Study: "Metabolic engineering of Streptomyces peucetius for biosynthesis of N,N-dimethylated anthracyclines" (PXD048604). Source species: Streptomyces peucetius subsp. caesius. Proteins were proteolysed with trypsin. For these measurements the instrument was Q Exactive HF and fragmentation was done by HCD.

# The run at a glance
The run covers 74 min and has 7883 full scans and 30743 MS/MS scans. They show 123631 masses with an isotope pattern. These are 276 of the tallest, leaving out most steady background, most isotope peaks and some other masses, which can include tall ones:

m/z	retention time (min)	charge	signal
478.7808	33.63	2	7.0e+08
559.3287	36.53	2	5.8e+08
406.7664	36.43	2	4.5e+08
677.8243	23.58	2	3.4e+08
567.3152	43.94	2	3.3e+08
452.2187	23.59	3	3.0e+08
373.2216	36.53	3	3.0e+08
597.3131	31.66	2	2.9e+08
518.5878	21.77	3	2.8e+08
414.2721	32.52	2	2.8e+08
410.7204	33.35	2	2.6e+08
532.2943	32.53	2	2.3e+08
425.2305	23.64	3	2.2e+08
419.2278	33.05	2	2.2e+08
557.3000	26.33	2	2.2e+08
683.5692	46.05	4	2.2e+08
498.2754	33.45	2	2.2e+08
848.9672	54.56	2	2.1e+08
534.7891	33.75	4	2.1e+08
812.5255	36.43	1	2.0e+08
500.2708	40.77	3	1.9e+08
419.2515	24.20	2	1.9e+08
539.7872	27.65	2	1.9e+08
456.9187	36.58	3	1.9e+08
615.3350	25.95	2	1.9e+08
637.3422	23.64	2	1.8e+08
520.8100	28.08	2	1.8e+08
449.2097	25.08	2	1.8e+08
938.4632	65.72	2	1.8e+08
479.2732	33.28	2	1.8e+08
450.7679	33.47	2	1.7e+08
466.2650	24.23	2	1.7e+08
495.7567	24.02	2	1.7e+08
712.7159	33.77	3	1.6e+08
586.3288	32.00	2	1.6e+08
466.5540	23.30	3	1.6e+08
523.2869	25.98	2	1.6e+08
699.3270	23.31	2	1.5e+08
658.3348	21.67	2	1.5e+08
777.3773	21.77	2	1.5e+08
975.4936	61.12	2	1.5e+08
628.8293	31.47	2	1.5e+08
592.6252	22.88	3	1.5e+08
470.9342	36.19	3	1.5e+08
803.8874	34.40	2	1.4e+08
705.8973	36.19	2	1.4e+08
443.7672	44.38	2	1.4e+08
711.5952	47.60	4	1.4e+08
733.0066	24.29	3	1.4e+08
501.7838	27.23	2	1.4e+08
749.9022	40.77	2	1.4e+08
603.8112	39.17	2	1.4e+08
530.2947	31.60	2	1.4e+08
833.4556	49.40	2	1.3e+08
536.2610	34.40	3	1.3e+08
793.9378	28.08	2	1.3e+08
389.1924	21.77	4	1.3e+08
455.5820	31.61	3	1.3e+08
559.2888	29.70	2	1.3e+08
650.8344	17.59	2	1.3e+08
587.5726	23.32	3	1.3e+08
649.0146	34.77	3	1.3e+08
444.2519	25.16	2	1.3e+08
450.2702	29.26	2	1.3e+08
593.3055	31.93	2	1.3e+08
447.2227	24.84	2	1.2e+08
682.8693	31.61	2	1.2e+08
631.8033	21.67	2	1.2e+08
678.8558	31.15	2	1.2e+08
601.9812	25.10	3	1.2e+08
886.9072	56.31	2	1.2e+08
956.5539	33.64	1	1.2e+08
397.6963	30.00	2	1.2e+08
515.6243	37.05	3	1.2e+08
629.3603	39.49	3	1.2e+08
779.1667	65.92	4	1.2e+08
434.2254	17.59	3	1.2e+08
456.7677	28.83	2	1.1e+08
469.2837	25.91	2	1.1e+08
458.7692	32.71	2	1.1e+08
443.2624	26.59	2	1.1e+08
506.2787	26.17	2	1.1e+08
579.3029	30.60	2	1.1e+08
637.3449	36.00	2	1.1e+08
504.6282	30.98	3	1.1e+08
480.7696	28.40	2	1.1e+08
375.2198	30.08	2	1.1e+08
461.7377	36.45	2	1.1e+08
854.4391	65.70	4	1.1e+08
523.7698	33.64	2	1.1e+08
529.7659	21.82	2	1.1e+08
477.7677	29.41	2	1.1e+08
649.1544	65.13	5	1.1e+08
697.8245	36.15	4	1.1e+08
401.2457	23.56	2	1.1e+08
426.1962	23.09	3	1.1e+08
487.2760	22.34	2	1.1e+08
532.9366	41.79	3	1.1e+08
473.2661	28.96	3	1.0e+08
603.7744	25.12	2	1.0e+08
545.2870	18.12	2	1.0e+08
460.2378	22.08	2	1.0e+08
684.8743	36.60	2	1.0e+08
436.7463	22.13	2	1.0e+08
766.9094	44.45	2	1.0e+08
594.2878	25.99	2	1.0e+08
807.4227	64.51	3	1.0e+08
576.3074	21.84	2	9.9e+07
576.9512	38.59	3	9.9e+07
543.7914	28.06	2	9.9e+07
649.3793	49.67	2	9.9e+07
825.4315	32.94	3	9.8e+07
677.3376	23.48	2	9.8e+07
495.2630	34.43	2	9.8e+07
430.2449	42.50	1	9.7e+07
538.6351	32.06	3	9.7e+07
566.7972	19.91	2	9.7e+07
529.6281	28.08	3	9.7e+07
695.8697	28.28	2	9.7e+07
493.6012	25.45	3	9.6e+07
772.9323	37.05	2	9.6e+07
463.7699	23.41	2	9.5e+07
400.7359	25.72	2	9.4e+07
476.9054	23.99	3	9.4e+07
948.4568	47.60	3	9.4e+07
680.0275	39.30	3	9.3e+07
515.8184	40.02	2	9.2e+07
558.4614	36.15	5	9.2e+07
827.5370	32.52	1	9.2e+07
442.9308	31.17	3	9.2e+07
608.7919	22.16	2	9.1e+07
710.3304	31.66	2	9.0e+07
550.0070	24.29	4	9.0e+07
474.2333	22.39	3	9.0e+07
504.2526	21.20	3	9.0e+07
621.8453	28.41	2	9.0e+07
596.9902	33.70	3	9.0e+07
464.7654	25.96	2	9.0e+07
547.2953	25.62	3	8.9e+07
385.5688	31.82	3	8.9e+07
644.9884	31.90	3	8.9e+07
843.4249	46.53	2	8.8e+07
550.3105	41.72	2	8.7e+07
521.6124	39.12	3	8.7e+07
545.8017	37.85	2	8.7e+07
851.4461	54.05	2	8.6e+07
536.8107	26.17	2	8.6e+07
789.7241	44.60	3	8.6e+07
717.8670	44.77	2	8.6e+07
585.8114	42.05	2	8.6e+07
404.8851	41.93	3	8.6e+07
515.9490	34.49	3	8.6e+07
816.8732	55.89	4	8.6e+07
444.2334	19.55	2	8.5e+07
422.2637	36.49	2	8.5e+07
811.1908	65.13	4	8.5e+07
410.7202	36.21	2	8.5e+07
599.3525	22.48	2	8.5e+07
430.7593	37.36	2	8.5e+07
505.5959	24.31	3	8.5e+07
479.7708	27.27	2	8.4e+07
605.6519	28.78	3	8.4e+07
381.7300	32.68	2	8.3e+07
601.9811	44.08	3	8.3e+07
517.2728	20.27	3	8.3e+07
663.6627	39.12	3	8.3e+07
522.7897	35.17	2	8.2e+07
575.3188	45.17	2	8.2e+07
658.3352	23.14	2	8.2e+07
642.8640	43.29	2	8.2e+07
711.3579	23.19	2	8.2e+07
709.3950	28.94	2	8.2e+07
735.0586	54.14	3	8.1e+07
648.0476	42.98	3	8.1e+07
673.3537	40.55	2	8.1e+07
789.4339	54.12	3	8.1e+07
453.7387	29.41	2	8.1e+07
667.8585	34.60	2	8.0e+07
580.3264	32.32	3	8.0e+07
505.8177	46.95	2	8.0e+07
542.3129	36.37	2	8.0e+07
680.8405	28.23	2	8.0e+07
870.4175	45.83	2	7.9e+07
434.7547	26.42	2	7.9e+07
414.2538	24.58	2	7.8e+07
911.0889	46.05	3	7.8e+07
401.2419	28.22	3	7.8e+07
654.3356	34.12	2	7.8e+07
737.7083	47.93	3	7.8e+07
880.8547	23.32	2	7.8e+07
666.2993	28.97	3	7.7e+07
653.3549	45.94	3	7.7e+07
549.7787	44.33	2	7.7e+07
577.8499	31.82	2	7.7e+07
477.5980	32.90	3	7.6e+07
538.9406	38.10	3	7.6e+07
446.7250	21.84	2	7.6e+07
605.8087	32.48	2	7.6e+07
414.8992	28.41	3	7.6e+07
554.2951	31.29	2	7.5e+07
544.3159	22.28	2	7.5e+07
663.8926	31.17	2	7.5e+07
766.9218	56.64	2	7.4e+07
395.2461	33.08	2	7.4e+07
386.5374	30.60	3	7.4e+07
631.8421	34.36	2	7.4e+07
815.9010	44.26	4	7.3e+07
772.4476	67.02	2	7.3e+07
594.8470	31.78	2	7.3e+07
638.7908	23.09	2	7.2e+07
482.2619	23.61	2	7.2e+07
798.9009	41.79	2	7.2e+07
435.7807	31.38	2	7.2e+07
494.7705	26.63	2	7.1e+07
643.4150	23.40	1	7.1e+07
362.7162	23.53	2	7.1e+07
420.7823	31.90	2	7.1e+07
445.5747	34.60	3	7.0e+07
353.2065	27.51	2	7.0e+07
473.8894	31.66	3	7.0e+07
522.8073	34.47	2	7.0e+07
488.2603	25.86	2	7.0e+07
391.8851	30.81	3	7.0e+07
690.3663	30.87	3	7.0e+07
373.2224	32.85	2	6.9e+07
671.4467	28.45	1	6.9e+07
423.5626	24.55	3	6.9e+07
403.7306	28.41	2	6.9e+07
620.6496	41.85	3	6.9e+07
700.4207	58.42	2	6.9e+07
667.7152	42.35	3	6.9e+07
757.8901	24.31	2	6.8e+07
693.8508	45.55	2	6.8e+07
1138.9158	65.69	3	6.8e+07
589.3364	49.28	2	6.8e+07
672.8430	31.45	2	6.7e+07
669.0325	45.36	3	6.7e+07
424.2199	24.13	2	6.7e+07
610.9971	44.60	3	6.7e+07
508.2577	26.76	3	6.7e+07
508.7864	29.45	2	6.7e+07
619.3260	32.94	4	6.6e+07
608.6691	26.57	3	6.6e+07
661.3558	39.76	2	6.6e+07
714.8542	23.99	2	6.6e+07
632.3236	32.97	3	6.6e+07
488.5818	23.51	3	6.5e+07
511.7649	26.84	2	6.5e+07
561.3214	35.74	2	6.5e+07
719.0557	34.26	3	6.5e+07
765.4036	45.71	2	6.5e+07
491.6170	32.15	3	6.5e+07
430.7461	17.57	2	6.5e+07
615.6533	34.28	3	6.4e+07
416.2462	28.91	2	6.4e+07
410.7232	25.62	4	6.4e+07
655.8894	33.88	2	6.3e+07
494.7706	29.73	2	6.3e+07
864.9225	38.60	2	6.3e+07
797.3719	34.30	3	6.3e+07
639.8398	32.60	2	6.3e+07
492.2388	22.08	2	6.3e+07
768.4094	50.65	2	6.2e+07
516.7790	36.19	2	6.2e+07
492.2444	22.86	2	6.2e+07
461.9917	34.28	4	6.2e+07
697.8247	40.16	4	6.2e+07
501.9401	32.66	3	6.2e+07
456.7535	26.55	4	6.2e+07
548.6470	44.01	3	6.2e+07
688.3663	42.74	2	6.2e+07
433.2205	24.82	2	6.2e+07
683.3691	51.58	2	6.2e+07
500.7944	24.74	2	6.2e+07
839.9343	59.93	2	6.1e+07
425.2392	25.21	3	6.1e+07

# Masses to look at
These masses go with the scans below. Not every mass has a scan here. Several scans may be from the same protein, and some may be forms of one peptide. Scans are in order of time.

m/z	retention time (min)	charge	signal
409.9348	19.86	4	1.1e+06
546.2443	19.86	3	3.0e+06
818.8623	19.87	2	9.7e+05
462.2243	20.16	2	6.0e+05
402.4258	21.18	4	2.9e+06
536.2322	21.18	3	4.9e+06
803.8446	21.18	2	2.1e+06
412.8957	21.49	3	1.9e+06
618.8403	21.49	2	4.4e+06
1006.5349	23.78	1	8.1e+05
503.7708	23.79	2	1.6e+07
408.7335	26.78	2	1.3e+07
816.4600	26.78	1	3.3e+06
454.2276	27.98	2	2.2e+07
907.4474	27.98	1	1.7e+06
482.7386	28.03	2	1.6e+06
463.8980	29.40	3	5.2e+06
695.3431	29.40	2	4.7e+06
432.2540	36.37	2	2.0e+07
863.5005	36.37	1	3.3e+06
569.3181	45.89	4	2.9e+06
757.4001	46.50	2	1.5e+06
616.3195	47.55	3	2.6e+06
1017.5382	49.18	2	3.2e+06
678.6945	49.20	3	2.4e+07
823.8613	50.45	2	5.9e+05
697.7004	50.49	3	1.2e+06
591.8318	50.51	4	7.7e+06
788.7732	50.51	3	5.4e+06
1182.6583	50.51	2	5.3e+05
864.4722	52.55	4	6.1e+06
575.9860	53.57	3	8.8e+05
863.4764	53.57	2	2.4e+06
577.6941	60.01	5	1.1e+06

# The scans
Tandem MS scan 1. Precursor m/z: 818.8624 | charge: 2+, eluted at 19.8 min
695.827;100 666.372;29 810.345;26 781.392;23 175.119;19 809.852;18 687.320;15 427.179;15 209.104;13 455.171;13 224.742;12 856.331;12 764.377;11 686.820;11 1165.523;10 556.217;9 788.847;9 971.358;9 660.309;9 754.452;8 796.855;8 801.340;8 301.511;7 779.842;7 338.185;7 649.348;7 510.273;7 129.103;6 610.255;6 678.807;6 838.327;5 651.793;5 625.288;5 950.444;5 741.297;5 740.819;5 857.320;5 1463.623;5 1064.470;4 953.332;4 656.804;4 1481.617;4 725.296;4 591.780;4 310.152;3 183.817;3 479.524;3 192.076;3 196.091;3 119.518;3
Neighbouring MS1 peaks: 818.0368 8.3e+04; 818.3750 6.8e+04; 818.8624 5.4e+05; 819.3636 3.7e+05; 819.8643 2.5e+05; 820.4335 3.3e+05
Proposed sequence: MDAHTNADDATRYR
Match probability: 99%
Marked peaks: {"695.827": "y(12)++", "666.372": "y(5)", "810.345": "prec-NH3++", "781.392": "y(6)", "175.119": "y(1)", "809.852": "prec-H2O++", "687.320": "y(12)-NH3++", "427.179": "a(4)", "209.104": "internal-AH", "455.171": "b(4)", "856.331": "b(8)", "764.377": "y(6)-NH3", "686.820": "y(12)-H2O++", "1165.523": "y(10)-NH3", "556.217": "b(5)", "971.358": "b(9)", "660.309": "y(11)++", "338.185": "y(2)", "649.348": "y(5)-NH3", "838.327": "b(8)-H2O", "651.793": "y(11)-NH3++", "950.444": "y(8)-NH3", "741.297": "b(7)", "1064.470": "y(9)-NH3", "953.332": "b(9)-H2O", "591.780": "y(10)++", "310.152": "internal-AHT"}

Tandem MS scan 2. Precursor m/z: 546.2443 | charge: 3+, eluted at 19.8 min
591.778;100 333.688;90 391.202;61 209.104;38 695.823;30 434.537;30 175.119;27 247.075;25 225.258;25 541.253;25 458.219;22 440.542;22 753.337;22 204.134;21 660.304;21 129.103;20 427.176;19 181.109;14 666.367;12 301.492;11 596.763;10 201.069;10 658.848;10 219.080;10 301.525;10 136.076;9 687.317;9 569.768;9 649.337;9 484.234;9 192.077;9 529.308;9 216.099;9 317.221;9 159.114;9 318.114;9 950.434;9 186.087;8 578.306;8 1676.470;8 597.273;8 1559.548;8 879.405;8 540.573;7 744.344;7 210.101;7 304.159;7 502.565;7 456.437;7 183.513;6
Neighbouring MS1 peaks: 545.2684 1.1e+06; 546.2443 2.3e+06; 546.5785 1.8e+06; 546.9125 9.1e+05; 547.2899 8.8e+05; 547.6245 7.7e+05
The same neutral mass as scan 1, in a different charge state and at about the same time. Shared peaks include scan 1's y(1), y(5), y(10)++, y(11)++ and y(12)++.
Proposed sequence: MDAHTNADDATRYR
Match probability: 99%
Marked peaks: {"591.778": "y(10)++", "333.688": "y(5)++", "391.202": "y(6)++", "209.104": "internal-AH", "695.823": "y(12)++", "175.119": "y(1)", "247.075": "b(2)", "541.253": "y(9)++", "440.542": "y(11)+++", "753.337": "y(13)++", "660.304": "y(11)++", "181.109": "internal-AH-CO", "666.367": "y(5)", "219.080": "a(2)", "136.076": "imm Y", "687.317": "y(12)-NH3++", "649.337": "y(5)-NH3", "484.234": "y(8)++", "216.099": "internal-TN", "318.114": "b(3)", "950.434": "y(8)-NH3", "186.087": "internal-NA", "578.306": "y(4)-NH3", "879.405": "y(7)-NH3", "540.573": "prec-NH3+++", "744.344": "y(13)-H2O++", "502.565": "y(13)+++"}

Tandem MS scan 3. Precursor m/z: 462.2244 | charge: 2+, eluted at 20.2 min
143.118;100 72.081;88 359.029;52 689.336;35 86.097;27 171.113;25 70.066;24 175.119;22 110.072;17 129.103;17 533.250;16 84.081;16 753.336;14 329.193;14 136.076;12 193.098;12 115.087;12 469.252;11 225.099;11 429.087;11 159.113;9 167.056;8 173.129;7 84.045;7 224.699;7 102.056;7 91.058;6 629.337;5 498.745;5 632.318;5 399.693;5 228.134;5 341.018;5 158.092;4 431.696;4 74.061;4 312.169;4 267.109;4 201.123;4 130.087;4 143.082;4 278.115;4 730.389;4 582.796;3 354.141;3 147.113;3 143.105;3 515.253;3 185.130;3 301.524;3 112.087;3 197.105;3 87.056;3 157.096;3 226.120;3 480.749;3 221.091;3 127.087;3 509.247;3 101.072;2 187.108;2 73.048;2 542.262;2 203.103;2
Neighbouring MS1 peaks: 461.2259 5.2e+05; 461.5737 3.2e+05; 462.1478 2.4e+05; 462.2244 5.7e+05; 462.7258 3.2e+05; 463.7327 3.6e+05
Proposed sequence: AVGYGM[Oxidation]PGR
Match probability: 98%
Marked peaks: {"143.118": "a(2)", "72.081": "imm V", "689.336": "y(7)-CH4SO", "171.113": "b(2)", "70.066": "imm P", "175.119": "y(1)", "129.103": "internal-VG-CO", "533.250": "y(5)", "753.336": "y(7)", "329.193": "y(3)", "136.076": "imm Y", "193.098": "internal-GY-CO", "469.252": "y(5)-CH4SO", "632.318": "y(6)-CH4SO", "228.134": "b(3)", "158.092": "y(1)-NH3", "312.169": "y(3)-NH3", "278.115": "internal-GYG", "112.087": "imm R-NH3", "157.096": "internal-VG", "221.091": "internal-GY"}

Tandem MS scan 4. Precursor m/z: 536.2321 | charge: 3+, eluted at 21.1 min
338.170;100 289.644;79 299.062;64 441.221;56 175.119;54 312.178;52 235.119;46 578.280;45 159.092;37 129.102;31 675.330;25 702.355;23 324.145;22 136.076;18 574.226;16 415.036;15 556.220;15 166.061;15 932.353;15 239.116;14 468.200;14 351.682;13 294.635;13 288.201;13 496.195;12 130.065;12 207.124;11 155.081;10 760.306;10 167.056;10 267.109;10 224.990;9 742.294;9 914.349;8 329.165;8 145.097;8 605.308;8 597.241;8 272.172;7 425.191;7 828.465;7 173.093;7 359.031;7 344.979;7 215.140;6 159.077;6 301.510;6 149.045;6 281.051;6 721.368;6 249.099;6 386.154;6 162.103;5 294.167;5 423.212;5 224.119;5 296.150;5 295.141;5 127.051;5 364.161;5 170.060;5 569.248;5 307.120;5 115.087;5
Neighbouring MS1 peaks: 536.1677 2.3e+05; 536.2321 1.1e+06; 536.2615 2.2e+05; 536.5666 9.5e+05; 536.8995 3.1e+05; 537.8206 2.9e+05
Proposed sequence: GDWHTGYDPHEHR
Match probability: 98%
Marked peaks: {"338.170": "y(5)++", "289.644": "y(4)++", "441.221": "y(3)", "175.119": "y(1)", "312.178": "y(2)", "235.119": "internal-PH", "578.280": "y(4)", "159.092": "imm W", "675.330": "y(5)", "324.145": "internal-WH", "136.076": "imm Y", "932.353": "b(8)", "239.116": "internal-HT", "468.200": "a(4)", "496.195": "b(4)", "207.124": "internal-PH-CO", "267.109": "internal-HE", "914.349": "b(8)-H2O", "329.165": "y(5)-H2O++", "597.241": "b(5)", "425.191": "internal-WHT", "159.077": "internal-TG", "249.099": "internal-HE-H2O", "294.167": "y(2)-H2O", "423.212": "y(3)-H2O", "296.150": "internal-WH-CO", "364.161": "internal-PHE", "569.248": "a(5)"}

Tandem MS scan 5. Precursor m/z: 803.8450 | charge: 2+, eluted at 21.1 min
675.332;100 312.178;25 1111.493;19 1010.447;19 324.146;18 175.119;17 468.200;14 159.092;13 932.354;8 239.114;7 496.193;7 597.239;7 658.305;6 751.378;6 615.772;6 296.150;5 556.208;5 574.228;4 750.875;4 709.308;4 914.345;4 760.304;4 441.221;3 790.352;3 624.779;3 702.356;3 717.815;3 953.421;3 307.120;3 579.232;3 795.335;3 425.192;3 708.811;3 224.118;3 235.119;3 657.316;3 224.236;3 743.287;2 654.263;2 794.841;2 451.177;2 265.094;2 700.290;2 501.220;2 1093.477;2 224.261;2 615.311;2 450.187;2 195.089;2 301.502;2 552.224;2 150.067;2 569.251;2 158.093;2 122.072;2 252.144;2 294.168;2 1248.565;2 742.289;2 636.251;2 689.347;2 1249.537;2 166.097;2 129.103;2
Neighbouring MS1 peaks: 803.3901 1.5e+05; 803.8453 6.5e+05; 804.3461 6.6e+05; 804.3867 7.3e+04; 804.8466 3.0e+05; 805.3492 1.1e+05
Same neutral mass as scan 4, at another charge and at about the same time. Shared peaks include scan 4's b(4), b(5), b(8), y(1), y(2), y(3) and y(5).
Proposed sequence: GDWHTGYDPHEHR
Match probability: 99%
Marked peaks: {"675.332": "y(5)", "312.178": "y(2)", "1111.493": "y(9)", "1010.447": "y(8)", "324.146": "internal-WH", "175.119": "y(1)", "468.200": "a(4)", "159.092": "imm W", "932.354": "b(8)", "239.114": "internal-HT", "496.193": "b(4)", "597.239": "b(5)", "658.305": "y(5)-NH3", "615.772": "y(10)-H2O++", "296.150": "internal-WH-CO", "709.308": "y(11)-NH3++", "914.345": "b(8)-H2O", "441.221": "y(3)", "790.352": "y(6)", "624.779": "y(10)++", "717.815": "y(11)++", "953.421": "y(7)", "579.232": "b(5)-H2O", "795.335": "prec-NH3++", "425.192": "internal-WHT", "708.811": "y(11)-H2O++", "235.119": "internal-PH", "657.316": "y(5)-H2O", "654.263": "b(6)", "794.841": "prec-H2O++", "501.220": "internal-PHEH", "1093.477": "y(9)-H2O", "569.251": "a(5)", "158.093": "y(1)-NH3", "294.168": "y(2)-H2O", "636.251": "b(6)-H2O"}

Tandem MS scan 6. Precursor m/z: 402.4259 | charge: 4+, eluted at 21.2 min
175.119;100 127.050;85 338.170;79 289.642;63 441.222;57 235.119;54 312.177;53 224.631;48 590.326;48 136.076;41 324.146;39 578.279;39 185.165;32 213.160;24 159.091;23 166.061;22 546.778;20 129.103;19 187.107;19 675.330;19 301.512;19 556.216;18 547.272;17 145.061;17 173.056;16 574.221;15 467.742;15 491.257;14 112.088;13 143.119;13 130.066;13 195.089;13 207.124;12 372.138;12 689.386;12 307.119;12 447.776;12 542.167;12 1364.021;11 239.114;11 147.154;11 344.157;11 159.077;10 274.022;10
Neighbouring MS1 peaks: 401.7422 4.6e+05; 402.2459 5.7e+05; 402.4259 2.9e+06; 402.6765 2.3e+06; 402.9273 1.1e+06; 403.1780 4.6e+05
The same neutral mass as scan 4, in a different charge state and at about the same time. Shared peaks include scan 4's y(1), y(2), y(3), y(4), y(4)++, y(5) and y(5)++.
Proposed sequence: GDWHTGYDPHEHR
Match probability: 99%
Marked peaks: {"175.119": "y(1)", "338.170": "y(5)++", "289.642": "y(4)++", "441.222": "y(3)", "235.119": "internal-PH", "312.177": "y(2)", "136.076": "imm Y", "324.146": "internal-WH", "578.279": "y(4)", "159.091": "imm W", "675.330": "y(5)", "145.061": "a(2)", "173.056": "b(2)", "112.088": "imm R-NH3", "207.124": "internal-PH-CO", "239.114": "internal-HT", "159.077": "internal-TG"}

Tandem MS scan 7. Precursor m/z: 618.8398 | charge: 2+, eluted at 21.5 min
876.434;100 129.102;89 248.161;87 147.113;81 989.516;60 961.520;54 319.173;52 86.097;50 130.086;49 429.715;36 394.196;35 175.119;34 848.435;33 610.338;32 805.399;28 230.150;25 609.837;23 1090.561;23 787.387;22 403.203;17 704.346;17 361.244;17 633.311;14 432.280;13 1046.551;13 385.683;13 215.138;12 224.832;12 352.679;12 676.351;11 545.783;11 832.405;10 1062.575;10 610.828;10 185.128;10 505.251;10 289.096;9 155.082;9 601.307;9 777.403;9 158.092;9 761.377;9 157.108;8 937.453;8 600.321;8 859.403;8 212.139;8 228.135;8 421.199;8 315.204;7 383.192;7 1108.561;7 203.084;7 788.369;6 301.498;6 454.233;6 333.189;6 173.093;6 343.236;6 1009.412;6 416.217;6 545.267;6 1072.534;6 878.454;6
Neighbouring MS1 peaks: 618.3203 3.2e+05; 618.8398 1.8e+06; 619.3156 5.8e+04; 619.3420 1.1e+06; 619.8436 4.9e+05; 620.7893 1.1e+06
Proposed sequence: RYNAQATALTK
Match probability: 99%
Marked peaks: {"876.434": "b(8)", "129.102": "y(1)-H2O", "248.161": "y(2)", "147.113": "y(1)", "989.516": "b(9)", "961.520": "a(9)", "86.097": "imm L/I", "130.086": "y(1)-NH3", "429.715": "b(8)-H2O++", "394.196": "b(7)-H2O++", "848.435": "a(8)", "610.338": "prec-H2O++ 13C", "805.399": "b(7)", "230.150": "y(2)-H2O", "609.837": "prec-H2O++", "1090.561": "b(10)", "787.387": "b(7)-H2O", "403.203": "b(7)++", "704.346": "b(6)", "361.244": "y(3)", "633.311": "b(5)", "432.280": "y(4)", "215.138": "internal-LT", "352.679": "b(6)++", "676.351": "a(6)", "545.783": "b(10)++", "1062.575": "y(10)-H2O", "185.128": "internal-AL", "505.251": "b(4)", "155.082": "internal-AT-H2O", "777.403": "a(7)", "859.403": "b(8)-NH3", "788.369": "b(7)-NH3", "173.093": "internal-AT", "343.236": "y(3)-H2O"}

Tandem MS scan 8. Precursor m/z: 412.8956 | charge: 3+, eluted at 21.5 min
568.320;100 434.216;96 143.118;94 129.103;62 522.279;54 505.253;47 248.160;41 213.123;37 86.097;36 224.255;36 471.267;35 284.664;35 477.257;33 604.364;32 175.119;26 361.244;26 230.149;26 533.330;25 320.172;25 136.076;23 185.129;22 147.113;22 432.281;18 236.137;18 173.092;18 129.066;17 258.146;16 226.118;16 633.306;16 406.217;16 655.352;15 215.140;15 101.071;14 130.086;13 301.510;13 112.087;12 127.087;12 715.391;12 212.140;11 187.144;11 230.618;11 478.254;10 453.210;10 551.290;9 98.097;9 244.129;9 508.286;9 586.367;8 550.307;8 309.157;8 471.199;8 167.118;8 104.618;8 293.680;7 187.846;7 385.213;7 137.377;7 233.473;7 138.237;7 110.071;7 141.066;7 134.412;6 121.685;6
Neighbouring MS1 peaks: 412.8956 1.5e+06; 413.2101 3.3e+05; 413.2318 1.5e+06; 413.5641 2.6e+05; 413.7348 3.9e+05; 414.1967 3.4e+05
Same neutral mass as scan 7, at another charge and at about the same time. Shared peaks include scan 7's b(4), b(5), y(1), y(2), y(3) and y(4).
Proposed sequence: RYNAQATALTK
Match probability: 99%
Marked peaks: {"434.216": "b(3)", "129.103": "y(1)-H2O", "505.253": "b(4)", "248.160": "y(2)", "86.097": "imm L/I", "477.257": "a(4)", "604.364": "y(6)", "361.244": "y(3)", "230.149": "y(2)-H2O", "533.330": "y(5)", "320.172": "b(2)", "136.076": "imm Y", "147.113": "y(1)", "432.281": "y(4)", "226.118": "internal-ATA-H2O", "633.306": "b(5)", "406.217": "a(3)", "101.071": "imm Q", "130.086": "y(1)-NH3", "112.087": "imm R-NH3", "715.391": "y(7)-NH3", "244.129": "internal-ATA", "293.680": "y(6)-H2O++"}

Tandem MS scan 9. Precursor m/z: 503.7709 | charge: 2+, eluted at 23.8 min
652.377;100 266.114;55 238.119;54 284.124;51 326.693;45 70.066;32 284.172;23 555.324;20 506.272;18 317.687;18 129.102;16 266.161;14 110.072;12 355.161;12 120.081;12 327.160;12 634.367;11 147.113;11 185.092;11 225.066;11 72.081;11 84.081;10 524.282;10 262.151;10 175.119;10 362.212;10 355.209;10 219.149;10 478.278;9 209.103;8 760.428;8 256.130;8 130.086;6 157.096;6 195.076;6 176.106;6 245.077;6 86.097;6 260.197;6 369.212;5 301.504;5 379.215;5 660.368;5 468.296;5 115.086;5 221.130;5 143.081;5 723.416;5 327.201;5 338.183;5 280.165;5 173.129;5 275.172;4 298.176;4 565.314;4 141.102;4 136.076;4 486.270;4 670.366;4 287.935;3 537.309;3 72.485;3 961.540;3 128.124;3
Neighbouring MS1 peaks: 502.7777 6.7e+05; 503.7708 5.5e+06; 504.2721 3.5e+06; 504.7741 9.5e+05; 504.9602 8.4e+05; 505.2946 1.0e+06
Proposed sequence: [Gln->pyro-Glu]-QTAAPSLAHK
Match probability: 99%
Marked peaks: {"652.377": "y(6)", "266.114": "b(3)-H2O", "284.124": "b(3)", "326.693": "y(6)++", "70.066": "imm P", "284.172": "y(2)", "555.324": "y(5)", "506.272": "internal-PSLAH", "317.687": "y(6)-H2O++", "129.102": "y(1)-H2O", "266.161": "y(2)-H2O", "110.072": "imm H", "355.161": "b(4)", "634.367": "y(6)-H2O", "147.113": "y(1)", "185.092": "a(2)", "84.081": "imm K-NH3", "362.212": "y(7)++", "355.209": "y(3)", "209.103": "internal-AH", "256.130": "a(3)", "130.086": "y(1)-NH3", "195.076": "b(2)-H2O", "86.097": "imm L/I", "369.212": "internal-APSL", "468.296": "y(4)", "115.086": "internal-AA-CO", "143.081": "internal-AA", "723.416": "y(7)", "338.183": "y(3)-NH3", "280.165": "internal-PSL-H2O", "298.176": "internal-PSL", "537.309": "y(5)-H2O"}

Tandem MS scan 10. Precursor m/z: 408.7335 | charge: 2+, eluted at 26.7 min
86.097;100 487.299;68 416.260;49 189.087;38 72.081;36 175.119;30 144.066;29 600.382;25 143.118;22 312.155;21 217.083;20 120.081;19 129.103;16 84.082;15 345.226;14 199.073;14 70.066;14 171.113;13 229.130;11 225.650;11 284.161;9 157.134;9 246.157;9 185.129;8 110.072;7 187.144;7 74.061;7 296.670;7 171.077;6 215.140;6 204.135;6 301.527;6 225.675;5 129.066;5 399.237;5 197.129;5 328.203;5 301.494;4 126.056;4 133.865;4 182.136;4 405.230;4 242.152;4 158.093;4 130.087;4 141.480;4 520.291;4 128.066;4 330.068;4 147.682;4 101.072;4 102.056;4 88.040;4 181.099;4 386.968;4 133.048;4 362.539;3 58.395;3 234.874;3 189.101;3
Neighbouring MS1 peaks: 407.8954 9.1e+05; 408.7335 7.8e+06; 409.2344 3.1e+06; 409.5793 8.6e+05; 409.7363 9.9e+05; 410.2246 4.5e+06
Proposed sequence: DTLAAVAR
Match probability: 99%
Marked peaks: {"86.097": "imm L/I", "487.299": "y(5)", "416.260": "y(4)", "189.087": "a(2)", "72.081": "imm V", "175.119": "y(1)", "600.382": "y(6)", "143.118": "internal-AV-CO", "312.155": "b(3)-H2O", "217.083": "b(2)", "345.226": "y(3)", "199.073": "b(2)-H2O", "171.113": "internal-AV", "229.130": "y(2)-NH3", "157.134": "internal-LA-CO", "246.157": "y(2)", "185.129": "internal-LA", "187.144": "internal-TL-CO", "74.061": "imm T", "215.140": "internal-TL", "399.237": "y(4)-NH3", "197.129": "internal-TL-H2O", "328.203": "y(3)-NH3", "242.152": "internal-AAV", "158.093": "y(1)-NH3", "88.040": "a(1)"}

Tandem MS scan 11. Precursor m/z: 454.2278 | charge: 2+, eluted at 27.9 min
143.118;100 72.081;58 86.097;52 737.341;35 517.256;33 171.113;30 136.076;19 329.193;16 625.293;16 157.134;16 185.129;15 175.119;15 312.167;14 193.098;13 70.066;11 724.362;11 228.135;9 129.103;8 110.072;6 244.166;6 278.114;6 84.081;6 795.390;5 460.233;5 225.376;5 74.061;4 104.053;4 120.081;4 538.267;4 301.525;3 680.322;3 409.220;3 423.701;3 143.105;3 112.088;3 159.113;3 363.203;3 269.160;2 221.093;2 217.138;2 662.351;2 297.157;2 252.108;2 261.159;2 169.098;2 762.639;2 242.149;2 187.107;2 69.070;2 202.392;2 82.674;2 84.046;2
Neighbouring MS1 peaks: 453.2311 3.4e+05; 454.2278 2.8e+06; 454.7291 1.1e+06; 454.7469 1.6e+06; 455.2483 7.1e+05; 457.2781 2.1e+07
Compared with scan 3, the neutral mass is about 15.99 Da lighter. Recurring here: that scan's b(2), b(3), y(1) and y(3). Shifted by that mass: scan 3's y(5) to 517.256, y(7) to 737.341.
Proposed sequence: AVGYGMPGR
Match probability: 99%
Marked peaks: {"143.118": "a(2)", "72.081": "imm V", "737.341": "y(7)", "517.256": "y(5)", "171.113": "b(2)", "136.076": "imm Y", "329.193": "y(3)", "175.119": "y(1)", "312.167": "y(3)-NH3", "193.098": "internal-GY-CO", "70.066": "imm P", "228.135": "b(3)", "278.114": "internal-GYG", "460.233": "y(4)", "104.053": "imm M", "680.322": "y(6)", "112.088": "imm R-NH3", "221.093": "internal-GY"}

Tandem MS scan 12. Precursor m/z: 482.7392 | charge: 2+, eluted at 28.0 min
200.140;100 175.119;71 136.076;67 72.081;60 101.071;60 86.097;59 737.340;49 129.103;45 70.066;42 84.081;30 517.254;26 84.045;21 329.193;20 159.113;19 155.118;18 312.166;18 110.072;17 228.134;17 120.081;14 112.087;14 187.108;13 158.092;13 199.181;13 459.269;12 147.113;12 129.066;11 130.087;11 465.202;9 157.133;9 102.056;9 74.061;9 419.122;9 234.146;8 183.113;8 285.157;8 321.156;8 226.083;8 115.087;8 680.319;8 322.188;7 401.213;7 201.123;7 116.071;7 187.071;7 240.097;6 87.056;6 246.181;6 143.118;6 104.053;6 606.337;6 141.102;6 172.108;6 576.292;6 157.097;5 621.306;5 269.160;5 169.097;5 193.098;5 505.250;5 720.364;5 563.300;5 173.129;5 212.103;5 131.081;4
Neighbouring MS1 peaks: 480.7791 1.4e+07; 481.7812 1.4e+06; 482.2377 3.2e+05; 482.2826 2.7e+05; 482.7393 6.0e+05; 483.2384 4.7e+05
Against scan 11, the neutral mass is about 57.02 Da heavier. Recurring here: that scan's y(1), y(3), y(5), y(6) and y(7). Shifted by that mass: scan 11's b(2) to 228.134, b(3) to 285.157.
Proposed sequence: [Carbamidomethyl]-AVGYGMPGR
Match probability: 85%
Marked peaks: {"200.140": "a(2)", "175.119": "y(1)", "136.076": "imm Y", "72.081": "imm V", "101.071": "a(1)", "737.340": "y(7)", "129.103": "internal-VG-CO", "70.066": "imm P", "517.254": "y(5)", "329.193": "y(3)", "312.166": "y(3)-NH3", "228.134": "b(2)", "112.087": "imm R-NH3", "158.092": "y(1)-NH3", "129.066": "b(1)", "285.157": "b(3)", "680.319": "y(6)", "104.053": "imm M", "157.097": "internal-VG"}

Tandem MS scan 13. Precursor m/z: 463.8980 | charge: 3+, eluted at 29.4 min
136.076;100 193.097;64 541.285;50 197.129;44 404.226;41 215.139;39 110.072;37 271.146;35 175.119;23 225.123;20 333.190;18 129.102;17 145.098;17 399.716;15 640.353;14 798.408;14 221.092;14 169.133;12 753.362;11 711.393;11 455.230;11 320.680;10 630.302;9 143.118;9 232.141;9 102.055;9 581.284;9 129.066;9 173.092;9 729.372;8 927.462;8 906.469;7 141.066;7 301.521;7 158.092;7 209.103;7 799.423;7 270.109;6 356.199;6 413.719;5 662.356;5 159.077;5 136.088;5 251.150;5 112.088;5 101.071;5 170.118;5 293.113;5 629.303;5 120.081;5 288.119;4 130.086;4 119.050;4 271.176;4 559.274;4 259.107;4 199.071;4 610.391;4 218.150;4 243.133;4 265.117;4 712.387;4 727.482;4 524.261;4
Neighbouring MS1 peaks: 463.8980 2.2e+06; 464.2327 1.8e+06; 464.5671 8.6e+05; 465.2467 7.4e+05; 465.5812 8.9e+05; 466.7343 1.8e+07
Proposed sequence: ELGYESAVHATGR
Match probability: 99%
Marked peaks: {"136.076": "imm Y", "193.097": "internal-GY-CO", "541.285": "y(5)", "404.226": "y(4)", "215.139": "a(2)", "110.072": "imm H", "271.146": "y(5)++", "175.119": "y(1)", "225.123": "b(2)-H2O", "333.190": "y(3)", "145.098": "internal-AT-CO", "399.716": "y(8)++", "640.353": "y(6)", "221.092": "internal-GY", "711.393": "y(7)", "455.230": "y(9)-H2O++", "320.680": "y(6)++", "232.141": "y(2)", "102.055": "a(1)", "173.092": "internal-AT", "927.462": "y(9)", "141.066": "internal-SA-H2O", "158.092": "y(1)-NH3", "209.103": "internal-HA", "270.109": "internal-ESA-H2O", "356.199": "y(7)++", "159.077": "internal-SA", "112.088": "imm R-NH3", "293.113": "internal-YE", "288.119": "internal-ESA", "243.133": "b(2)", "265.117": "internal-YE-CO", "524.261": "y(5)-NH3"}

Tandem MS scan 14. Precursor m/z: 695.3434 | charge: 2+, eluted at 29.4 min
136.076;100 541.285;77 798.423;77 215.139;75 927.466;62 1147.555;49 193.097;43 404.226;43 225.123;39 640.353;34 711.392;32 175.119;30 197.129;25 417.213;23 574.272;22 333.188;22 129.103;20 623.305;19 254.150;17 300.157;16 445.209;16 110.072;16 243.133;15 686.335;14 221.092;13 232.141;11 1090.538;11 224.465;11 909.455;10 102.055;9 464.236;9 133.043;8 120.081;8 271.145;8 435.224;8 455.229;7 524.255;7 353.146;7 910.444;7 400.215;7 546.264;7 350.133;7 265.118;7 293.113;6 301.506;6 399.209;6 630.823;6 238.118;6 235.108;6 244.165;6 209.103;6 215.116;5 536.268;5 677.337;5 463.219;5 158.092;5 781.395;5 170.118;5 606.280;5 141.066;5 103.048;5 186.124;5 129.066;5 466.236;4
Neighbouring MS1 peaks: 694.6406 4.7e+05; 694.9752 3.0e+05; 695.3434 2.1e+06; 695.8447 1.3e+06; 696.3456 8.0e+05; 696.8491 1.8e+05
The same neutral mass as scan 13, in a different charge state and at about the same time. The peaks in common include scan 13's y(1), y(2), y(3), y(4), y(5), y(6), y(7) and y(9).
Proposed sequence: ELGYESAVHATGR
Match probability: 99%
Marked peaks: {"136.076": "imm Y", "541.285": "y(5)", "798.423": "y(8)", "215.139": "a(2)", "927.466": "y(9)", "1147.555": "y(11)", "193.097": "internal-GY-CO", "404.226": "y(4)", "225.123": "b(2)-H2O", "640.353": "y(6)", "711.392": "y(7)", "175.119": "y(1)", "333.188": "y(3)", "300.157": "b(3)", "445.209": "b(4)-H2O", "110.072": "imm H", "243.133": "b(2)", "686.335": "prec-H2O++", "221.092": "internal-GY", "232.141": "y(2)", "1090.538": "y(10)", "909.455": "y(9)-H2O", "102.055": "a(1)", "464.236": "y(9)++", "435.224": "a(4)", "455.229": "y(9)-H2O++", "524.255": "y(5)-NH3", "910.444": "y(9)-NH3", "350.133": "internal-GYE", "265.118": "internal-YE-CO", "293.113": "internal-YE", "630.823": "y(12)++", "209.103": "internal-HA", "215.116": "y(2)-NH3", "463.219": "b(4)", "158.092": "y(1)-NH3", "781.395": "y(8)-NH3"}

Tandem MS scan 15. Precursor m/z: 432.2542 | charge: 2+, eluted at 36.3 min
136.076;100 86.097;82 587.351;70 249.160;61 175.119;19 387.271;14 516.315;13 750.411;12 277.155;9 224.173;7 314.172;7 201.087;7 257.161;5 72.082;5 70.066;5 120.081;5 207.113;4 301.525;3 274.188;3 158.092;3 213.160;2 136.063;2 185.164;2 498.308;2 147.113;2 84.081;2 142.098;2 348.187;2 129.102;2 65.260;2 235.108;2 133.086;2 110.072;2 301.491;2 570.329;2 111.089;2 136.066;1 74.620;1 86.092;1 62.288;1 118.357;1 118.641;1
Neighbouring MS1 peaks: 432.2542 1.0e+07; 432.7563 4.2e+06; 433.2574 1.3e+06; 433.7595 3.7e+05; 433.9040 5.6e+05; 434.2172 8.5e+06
Proposed sequence: LYAELVR
Match probability: 99%
Marked peaks: {"136.076": "imm Y", "86.097": "imm L/I", "587.351": "y(5)", "249.160": "a(2)", "175.119": "y(1)", "387.271": "y(3)", "516.315": "y(4)", "750.411": "y(6)", "277.155": "b(2)", "314.172": "internal-AEL", "201.087": "internal-AE", "257.161": "y(2)-NH3", "72.082": "imm V", "207.113": "internal-YA-CO", "274.188": "y(2)", "158.092": "y(1)-NH3", "213.160": "internal-LV", "185.164": "internal-LV-CO", "498.308": "y(4)-H2O", "235.108": "internal-YA", "570.329": "y(5)-NH3"}

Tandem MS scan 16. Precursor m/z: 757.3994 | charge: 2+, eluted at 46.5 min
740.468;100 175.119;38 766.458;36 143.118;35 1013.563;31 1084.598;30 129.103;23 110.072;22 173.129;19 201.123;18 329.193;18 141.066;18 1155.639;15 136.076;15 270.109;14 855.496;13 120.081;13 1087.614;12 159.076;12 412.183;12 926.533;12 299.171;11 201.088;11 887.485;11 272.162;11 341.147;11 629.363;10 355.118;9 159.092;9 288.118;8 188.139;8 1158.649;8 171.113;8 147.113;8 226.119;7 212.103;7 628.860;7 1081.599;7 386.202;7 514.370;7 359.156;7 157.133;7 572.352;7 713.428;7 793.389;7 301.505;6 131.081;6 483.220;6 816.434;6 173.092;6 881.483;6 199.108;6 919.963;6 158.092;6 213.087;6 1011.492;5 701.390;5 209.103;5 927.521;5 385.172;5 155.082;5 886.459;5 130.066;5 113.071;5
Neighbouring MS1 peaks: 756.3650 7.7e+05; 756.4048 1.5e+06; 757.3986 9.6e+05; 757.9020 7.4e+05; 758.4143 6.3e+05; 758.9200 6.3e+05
Proposed sequence: GTEAAASADPELLLR
Match probability: 99%
Marked peaks: {"740.468": "y(6)", "175.119": "y(1)", "1013.563": "y(9)", "1084.598": "y(10)", "141.066": "b(2)-H2O", "1155.639": "y(11)", "270.109": "b(3)-H2O", "855.496": "y(7)", "159.076": "b(2)", "412.183": "b(5)-H2O", "926.533": "y(8)", "201.088": "internal-EA", "341.147": "b(4)-H2O", "288.118": "b(3)", "514.370": "y(4)", "359.156": "b(4)", "131.081": "a(2)", "483.220": "b(6)-H2O", "173.092": "internal-EA-CO", "158.092": "y(1)-NH3", "213.087": "internal-DP"}

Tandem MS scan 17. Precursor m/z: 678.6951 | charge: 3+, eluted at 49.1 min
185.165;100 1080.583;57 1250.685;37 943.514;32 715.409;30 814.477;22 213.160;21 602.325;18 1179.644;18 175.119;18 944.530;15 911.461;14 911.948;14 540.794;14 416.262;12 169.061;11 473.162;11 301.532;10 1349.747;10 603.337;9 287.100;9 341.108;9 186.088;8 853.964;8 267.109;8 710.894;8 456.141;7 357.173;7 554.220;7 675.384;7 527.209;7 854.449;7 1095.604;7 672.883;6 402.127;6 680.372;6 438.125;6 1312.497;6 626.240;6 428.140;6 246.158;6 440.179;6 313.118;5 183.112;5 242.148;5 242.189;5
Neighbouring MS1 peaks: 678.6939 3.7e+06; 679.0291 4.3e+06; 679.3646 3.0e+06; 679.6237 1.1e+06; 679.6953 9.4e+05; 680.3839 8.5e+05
Proposed sequence: LVDGNDAVAVHEVLGEAVAR
Match probability: 99%
Marked peaks: {"185.165": "a(2)", "1080.583": "y(10)", "1250.685": "y(12)", "943.514": "y(9)", "715.409": "y(7)", "814.477": "y(8)", "213.160": "b(2)", "602.325": "y(6)", "1179.644": "y(11)", "175.119": "y(1)", "911.461": "y(18)++", "540.794": "y(10)++", "416.262": "y(4)", "1349.747": "y(13)", "287.100": "internal-DGN", "267.109": "internal-HE", "710.894": "y(14)++", "675.384": "y(13)++", "402.127": "internal-DGND", "246.158": "y(2)", "242.148": "internal-AVA"}

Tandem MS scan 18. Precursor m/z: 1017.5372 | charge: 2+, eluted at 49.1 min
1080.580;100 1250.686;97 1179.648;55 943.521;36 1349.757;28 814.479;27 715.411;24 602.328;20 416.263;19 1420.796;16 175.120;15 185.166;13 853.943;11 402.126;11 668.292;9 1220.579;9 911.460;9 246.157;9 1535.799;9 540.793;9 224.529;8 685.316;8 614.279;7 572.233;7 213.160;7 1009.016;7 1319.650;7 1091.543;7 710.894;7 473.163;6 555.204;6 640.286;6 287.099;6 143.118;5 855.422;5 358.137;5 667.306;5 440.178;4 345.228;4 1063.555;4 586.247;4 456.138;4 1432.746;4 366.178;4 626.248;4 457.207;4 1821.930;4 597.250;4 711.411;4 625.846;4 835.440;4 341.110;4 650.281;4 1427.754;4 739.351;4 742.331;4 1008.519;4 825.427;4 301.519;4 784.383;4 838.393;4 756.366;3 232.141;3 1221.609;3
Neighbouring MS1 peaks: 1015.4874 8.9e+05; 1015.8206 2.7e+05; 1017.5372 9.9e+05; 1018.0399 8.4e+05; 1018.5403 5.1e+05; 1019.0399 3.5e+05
The same neutral mass as scan 17, in a different charge state and at about the same time. Shared peaks include that scan's y(9), y(10), y(10)++, y(11), y(12), y(13), y(14)++ and y(18)++.
Proposed sequence: LVDGNDAVAVHEVLGEAVAR
Match probability: 99%
Marked peaks: {"1080.580": "y(10)", "1250.686": "y(12)", "1179.648": "y(11)", "943.521": "y(9)", "1349.757": "y(13)", "814.479": "y(8)", "715.411": "y(7)", "602.328": "y(6)", "416.263": "y(4)", "1420.796": "y(14)", "175.120": "y(1)", "185.166": "a(2)", "853.943": "y(17)++", "402.126": "internal-DGND", "668.292": "b(7)-NH3", "911.460": "y(18)++", "246.157": "y(2)", "540.793": "y(10)++", "685.316": "b(7)", "614.279": "b(6)", "213.160": "b(2)", "1009.016": "prec-NH3++", "1319.650": "b(13)", "1091.543": "b(11)", "710.894": "y(14)++", "287.099": "internal-DGN", "855.422": "b(9)", "358.137": "internal-GNDA", "667.306": "b(7)-H2O", "345.228": "y(3)", "1063.555": "y(10)-NH3", "1432.746": "b(14)", "366.178": "internal-VHE", "597.250": "b(6)-NH3", "625.846": "y(12)++", "825.427": "y(16)++", "784.383": "b(8)", "838.393": "b(9)-NH3"}

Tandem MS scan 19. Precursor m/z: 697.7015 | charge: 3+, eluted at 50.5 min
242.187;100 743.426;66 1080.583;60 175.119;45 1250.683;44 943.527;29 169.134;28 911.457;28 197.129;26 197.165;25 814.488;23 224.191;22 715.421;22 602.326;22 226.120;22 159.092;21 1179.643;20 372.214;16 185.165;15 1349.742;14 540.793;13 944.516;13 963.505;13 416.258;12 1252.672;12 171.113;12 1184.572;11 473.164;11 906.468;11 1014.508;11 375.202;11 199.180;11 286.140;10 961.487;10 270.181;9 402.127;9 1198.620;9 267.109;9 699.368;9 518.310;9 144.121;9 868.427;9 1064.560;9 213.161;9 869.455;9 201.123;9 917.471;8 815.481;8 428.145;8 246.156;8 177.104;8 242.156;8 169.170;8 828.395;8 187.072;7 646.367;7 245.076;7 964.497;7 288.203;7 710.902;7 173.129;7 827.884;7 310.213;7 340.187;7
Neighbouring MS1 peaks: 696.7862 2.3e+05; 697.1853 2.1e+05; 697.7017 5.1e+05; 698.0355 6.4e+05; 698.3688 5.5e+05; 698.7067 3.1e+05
Against scan 17, the neutral mass is about 57.02 Da heavier. The peaks in common include scan 17's y(9), y(10), y(10)++, y(11), y(12), y(13), y(14)++ and y(18)++. Shifted by that mass: scan 17's b(2) to 270.181.
Proposed sequence: [Carbamidomethyl]-LVDGNDAVAVHEVLGEAVAR
Match probability: 85%
Marked peaks: {"242.187": "a(2)", "1080.583": "y(10)", "175.119": "y(1)", "1250.683": "y(12)", "943.527": "y(9)", "911.457": "y(18)++", "814.488": "y(8)", "715.421": "y(7)", "602.326": "y(6)", "1179.643": "y(11)", "185.165": "internal-VL-CO", "1349.742": "y(13)", "540.793": "y(10)++", "416.258": "y(4)", "171.113": "b(1)", "286.140": "internal-DAV", "270.181": "b(2)", "402.127": "internal-DGND", "267.109": "internal-HE", "213.161": "internal-VL", "246.156": "y(2)", "187.072": "internal-DA", "710.902": "y(14)++"}

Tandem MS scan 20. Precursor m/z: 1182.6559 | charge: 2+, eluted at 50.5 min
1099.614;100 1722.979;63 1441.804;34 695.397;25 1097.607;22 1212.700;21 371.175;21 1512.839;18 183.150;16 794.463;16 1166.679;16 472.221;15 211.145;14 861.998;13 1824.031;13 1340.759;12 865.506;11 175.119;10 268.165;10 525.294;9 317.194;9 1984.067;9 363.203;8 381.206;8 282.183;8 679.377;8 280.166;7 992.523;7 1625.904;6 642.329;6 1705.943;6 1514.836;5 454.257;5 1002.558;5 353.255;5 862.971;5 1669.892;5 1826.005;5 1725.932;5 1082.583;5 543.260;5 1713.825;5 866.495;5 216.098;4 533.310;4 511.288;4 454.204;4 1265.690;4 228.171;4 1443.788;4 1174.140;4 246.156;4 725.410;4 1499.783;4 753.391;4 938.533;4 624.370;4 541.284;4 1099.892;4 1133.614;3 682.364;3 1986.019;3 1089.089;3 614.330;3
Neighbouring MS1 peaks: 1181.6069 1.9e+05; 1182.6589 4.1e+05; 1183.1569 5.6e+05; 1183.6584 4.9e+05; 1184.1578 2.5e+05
Proposed sequence: VAPLC[Carbamidomethyl]TPLATQLPHAVGLAHAAR
Match probability: 99%
Marked peaks: {"1099.614": "y(11)", "1722.979": "y(17)", "1441.804": "y(14)", "695.397": "y(7)", "1097.607": "y(21)++", "1212.700": "y(12)", "371.175": "internal-PLC[Carbamidomethyl]", "1512.839": "y(15)", "183.150": "internal-PL-CO", "794.463": "y(8)", "472.221": "internal-PLC[Carbamidomethyl]T", "211.145": "internal-PL", "861.998": "y(17)++", "1824.031": "y(18)", "1340.759": "y(13)", "865.506": "y(9)", "175.119": "y(1)", "268.165": "b(3)", "525.294": "y(5)", "317.194": "y(3)", "1984.067": "y(19)", "282.183": "internal-APL", "992.523": "y(19)++", "1625.904": "y(16)", "642.329": "b(6)", "1705.943": "y(17)-NH3", "454.257": "y(4)", "1002.558": "y(10)", "1669.892": "b(16)", "1082.583": "y(11)-NH3", "511.288": "internal-PLATQ", "1265.690": "b(12)", "1174.140": "prec-NH3++", "246.156": "y(2)", "1499.783": "b(14)", "624.370": "internal-PLATQL", "541.284": "b(5)", "682.364": "internal-PLC[Carbamidomethyl]TPL", "1089.089": "y(21)-NH3++", "614.330": "a(6)"}

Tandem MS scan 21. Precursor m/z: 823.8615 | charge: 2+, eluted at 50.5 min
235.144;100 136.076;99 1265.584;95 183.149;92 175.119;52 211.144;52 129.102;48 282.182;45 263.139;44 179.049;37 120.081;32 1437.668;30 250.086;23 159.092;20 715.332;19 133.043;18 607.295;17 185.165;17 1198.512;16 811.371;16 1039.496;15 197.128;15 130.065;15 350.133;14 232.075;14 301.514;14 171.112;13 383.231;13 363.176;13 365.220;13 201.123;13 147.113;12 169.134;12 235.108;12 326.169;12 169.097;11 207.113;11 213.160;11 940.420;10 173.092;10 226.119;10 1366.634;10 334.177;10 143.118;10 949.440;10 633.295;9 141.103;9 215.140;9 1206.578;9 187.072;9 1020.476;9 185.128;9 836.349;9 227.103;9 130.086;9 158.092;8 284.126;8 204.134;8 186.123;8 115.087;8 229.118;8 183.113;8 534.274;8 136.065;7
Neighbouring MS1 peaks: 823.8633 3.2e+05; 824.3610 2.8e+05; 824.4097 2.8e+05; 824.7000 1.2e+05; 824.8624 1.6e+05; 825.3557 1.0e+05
Proposed sequence: none found
Several fragments fit a peptide of similar m/z: PIATPEVYNEMLDR [z=2] - y(1) 175.119, b(2) 211.144, b(3) 282.182, b(4) 383.231, y(4) 534.274, y(7) 940.420, y(10) 1265.584, y(11) 1366.634, y(12) 1437.668

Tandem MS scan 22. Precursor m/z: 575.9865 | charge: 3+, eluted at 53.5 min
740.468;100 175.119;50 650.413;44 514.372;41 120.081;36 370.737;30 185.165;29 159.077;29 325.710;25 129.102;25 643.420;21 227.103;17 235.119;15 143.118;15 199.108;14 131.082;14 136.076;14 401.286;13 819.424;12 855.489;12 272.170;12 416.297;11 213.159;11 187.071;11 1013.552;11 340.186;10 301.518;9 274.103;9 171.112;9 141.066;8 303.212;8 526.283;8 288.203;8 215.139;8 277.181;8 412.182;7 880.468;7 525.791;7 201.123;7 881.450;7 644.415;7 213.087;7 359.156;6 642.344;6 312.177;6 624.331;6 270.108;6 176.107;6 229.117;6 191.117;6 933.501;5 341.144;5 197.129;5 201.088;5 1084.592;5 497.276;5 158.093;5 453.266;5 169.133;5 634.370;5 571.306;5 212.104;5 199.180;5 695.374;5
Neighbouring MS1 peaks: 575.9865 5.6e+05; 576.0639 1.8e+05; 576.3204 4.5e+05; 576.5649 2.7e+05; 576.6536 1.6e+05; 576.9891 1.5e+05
Relative to scan 16, this peptide measures about 212.15 Da heavier. Recurring here: scan 16's y(1), y(4), y(6), y(7), y(9) and y(10). Moved by the same mass: that scan's b(4) to 571.306 (b(6) here).
Proposed sequence: VLGTEAAASADPELLLR
Match probability: 99%
Marked peaks: {"740.468": "y(6)", "175.119": "y(1)", "514.372": "y(4)", "370.737": "y(6)++", "185.165": "a(2)", "159.077": "internal-GT", "643.420": "y(5)", "227.103": "internal-PE", "143.118": "internal-LG-CO", "199.108": "internal-PE-CO", "131.082": "internal-GT-CO", "401.286": "y(3)", "855.489": "y(7)", "213.159": "b(2)", "187.071": "internal-AD", "1013.552": "y(9)", "340.186": "internal-PEL", "274.103": "internal-SAD", "171.112": "internal-LG", "141.066": "internal-GT-H2O", "288.203": "y(2)", "213.087": "internal-DP", "359.156": "internal-GTEA", "642.344": "b(7)", "624.331": "b(7)-H2O", "201.088": "internal-EA", "1084.592": "y(10)", "158.093": "y(1)-NH3", "571.306": "b(6)", "695.374": "b(8)-H2O"}

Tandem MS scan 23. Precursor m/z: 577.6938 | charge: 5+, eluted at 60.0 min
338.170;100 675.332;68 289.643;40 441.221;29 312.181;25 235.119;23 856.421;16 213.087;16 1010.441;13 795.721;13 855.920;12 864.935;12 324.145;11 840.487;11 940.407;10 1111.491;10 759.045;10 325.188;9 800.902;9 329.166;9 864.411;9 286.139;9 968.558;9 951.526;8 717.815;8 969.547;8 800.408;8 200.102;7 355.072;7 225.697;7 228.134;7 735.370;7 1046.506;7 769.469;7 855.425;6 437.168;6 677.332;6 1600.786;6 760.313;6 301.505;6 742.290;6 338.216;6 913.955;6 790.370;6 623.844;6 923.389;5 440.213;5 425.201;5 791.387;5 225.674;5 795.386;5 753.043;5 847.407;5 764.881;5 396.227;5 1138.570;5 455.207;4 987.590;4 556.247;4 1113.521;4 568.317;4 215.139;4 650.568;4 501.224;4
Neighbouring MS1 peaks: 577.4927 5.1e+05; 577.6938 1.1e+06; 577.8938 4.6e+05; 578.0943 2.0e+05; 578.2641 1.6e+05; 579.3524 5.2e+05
Proposed sequence: GLDPVQALTLLRGDWHTGYDPHEHR selected as M+1
Match probability: 90%
Marked peaks: {"338.170": "y(5)++", "675.332": "y(5)", "289.643": "y(4)++", "441.221": "y(3)", "312.181": "y(2)", "235.119": "internal-PH", "213.087": "internal-DP", "1010.441": "y(8)", "324.145": "internal-WH", "1111.491": "y(9)", "325.188": "internal-PVQ", "329.166": "y(5)-H2O++", "286.139": "b(3)", "717.815": "y(11)++", "200.102": "internal-QA", "228.134": "internal-VQ", "437.168": "internal-TGYD", "790.370": "y(6)", "440.213": "internal-DPVQ", "396.227": "internal-PVQA", "556.247": "y(9)++", "215.139": "internal-LT", "501.224": "internal-PHEH"}

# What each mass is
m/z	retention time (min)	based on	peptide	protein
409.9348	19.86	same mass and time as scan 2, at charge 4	MDAHTNADDATRYR	pdhA
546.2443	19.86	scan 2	MDAHTNADDATRYR	pdhA
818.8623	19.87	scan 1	MDAHTNADDATRYR	pdhA
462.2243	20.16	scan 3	AVGYGM[Oxidation]PGR	pdhA
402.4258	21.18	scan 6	GDWHTGYDPHEHR	pdhA
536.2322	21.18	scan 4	GDWHTGYDPHEHR	pdhA
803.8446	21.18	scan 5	GDWHTGYDPHEHR	pdhA
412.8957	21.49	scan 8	RYNAQATALTK	pdhA
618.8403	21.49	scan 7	RYNAQATALTK	pdhA
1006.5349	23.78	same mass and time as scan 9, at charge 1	[Gln->pyro-Glu]-QTAAPSLAHK	pdhA
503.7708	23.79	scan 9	[Gln->pyro-Glu]-QTAAPSLAHK	pdhA
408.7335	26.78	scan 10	DTLAAVAR	pdhA
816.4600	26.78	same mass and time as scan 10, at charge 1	DTLAAVAR	pdhA
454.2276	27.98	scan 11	AVGYGMPGR	pdhA
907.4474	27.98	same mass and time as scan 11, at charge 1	AVGYGMPGR	pdhA
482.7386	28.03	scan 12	[Carbamidomethyl]-AVGYGMPGR	pdhA
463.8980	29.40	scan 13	ELGYESAVHATGR	-
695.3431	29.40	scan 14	ELGYESAVHATGR	-
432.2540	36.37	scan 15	LYAELVR	pdhA
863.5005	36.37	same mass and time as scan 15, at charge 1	LYAELVR	pdhA
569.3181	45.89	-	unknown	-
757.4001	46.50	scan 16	GTEAAASADPELLLR	pdhA
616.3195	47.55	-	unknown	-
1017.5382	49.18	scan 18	LVDGNDAVAVHEVLGEAVAR	pdhA
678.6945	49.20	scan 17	LVDGNDAVAVHEVLGEAVAR	pdhA
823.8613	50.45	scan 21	unknown	-
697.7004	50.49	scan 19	[Carbamidomethyl]-LVDGNDAVAVHEVLGEAVAR	pdhA
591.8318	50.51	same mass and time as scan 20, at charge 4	VAPLC[Carbamidomethyl]TPLATQLPHAVGLAHAAR	pdhA
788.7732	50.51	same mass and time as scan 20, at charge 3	VAPLC[Carbamidomethyl]TPLATQLPHAVGLAHAAR	pdhA
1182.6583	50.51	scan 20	VAPLC[Carbamidomethyl]TPLATQLPHAVGLAHAAR	pdhA
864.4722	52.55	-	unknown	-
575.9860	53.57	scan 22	VLGTEAAASADPELLLR	pdhA
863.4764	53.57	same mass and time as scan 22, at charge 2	VLGTEAAASADPELLLR	pdhA
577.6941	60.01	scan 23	GLDPVQALTLLRGDWHTGYDPHEHR selected as M+1	pdhA

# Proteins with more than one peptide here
- Scans 1, 2, 3, 4, 5, 6, 7, 8, 9, 10, 11, 12, 15, 16, 17, 18, 19, 20, 22 and 23: 12 peptides of Pyruvate dehydrogenase (Acetyl-transferring) E1 component subunit alpha (pdhA, A0ABY6IHU1). These scans cover residues 40-63, 66-76, 112-167, 221-259 and 276-289 of its 380 residues.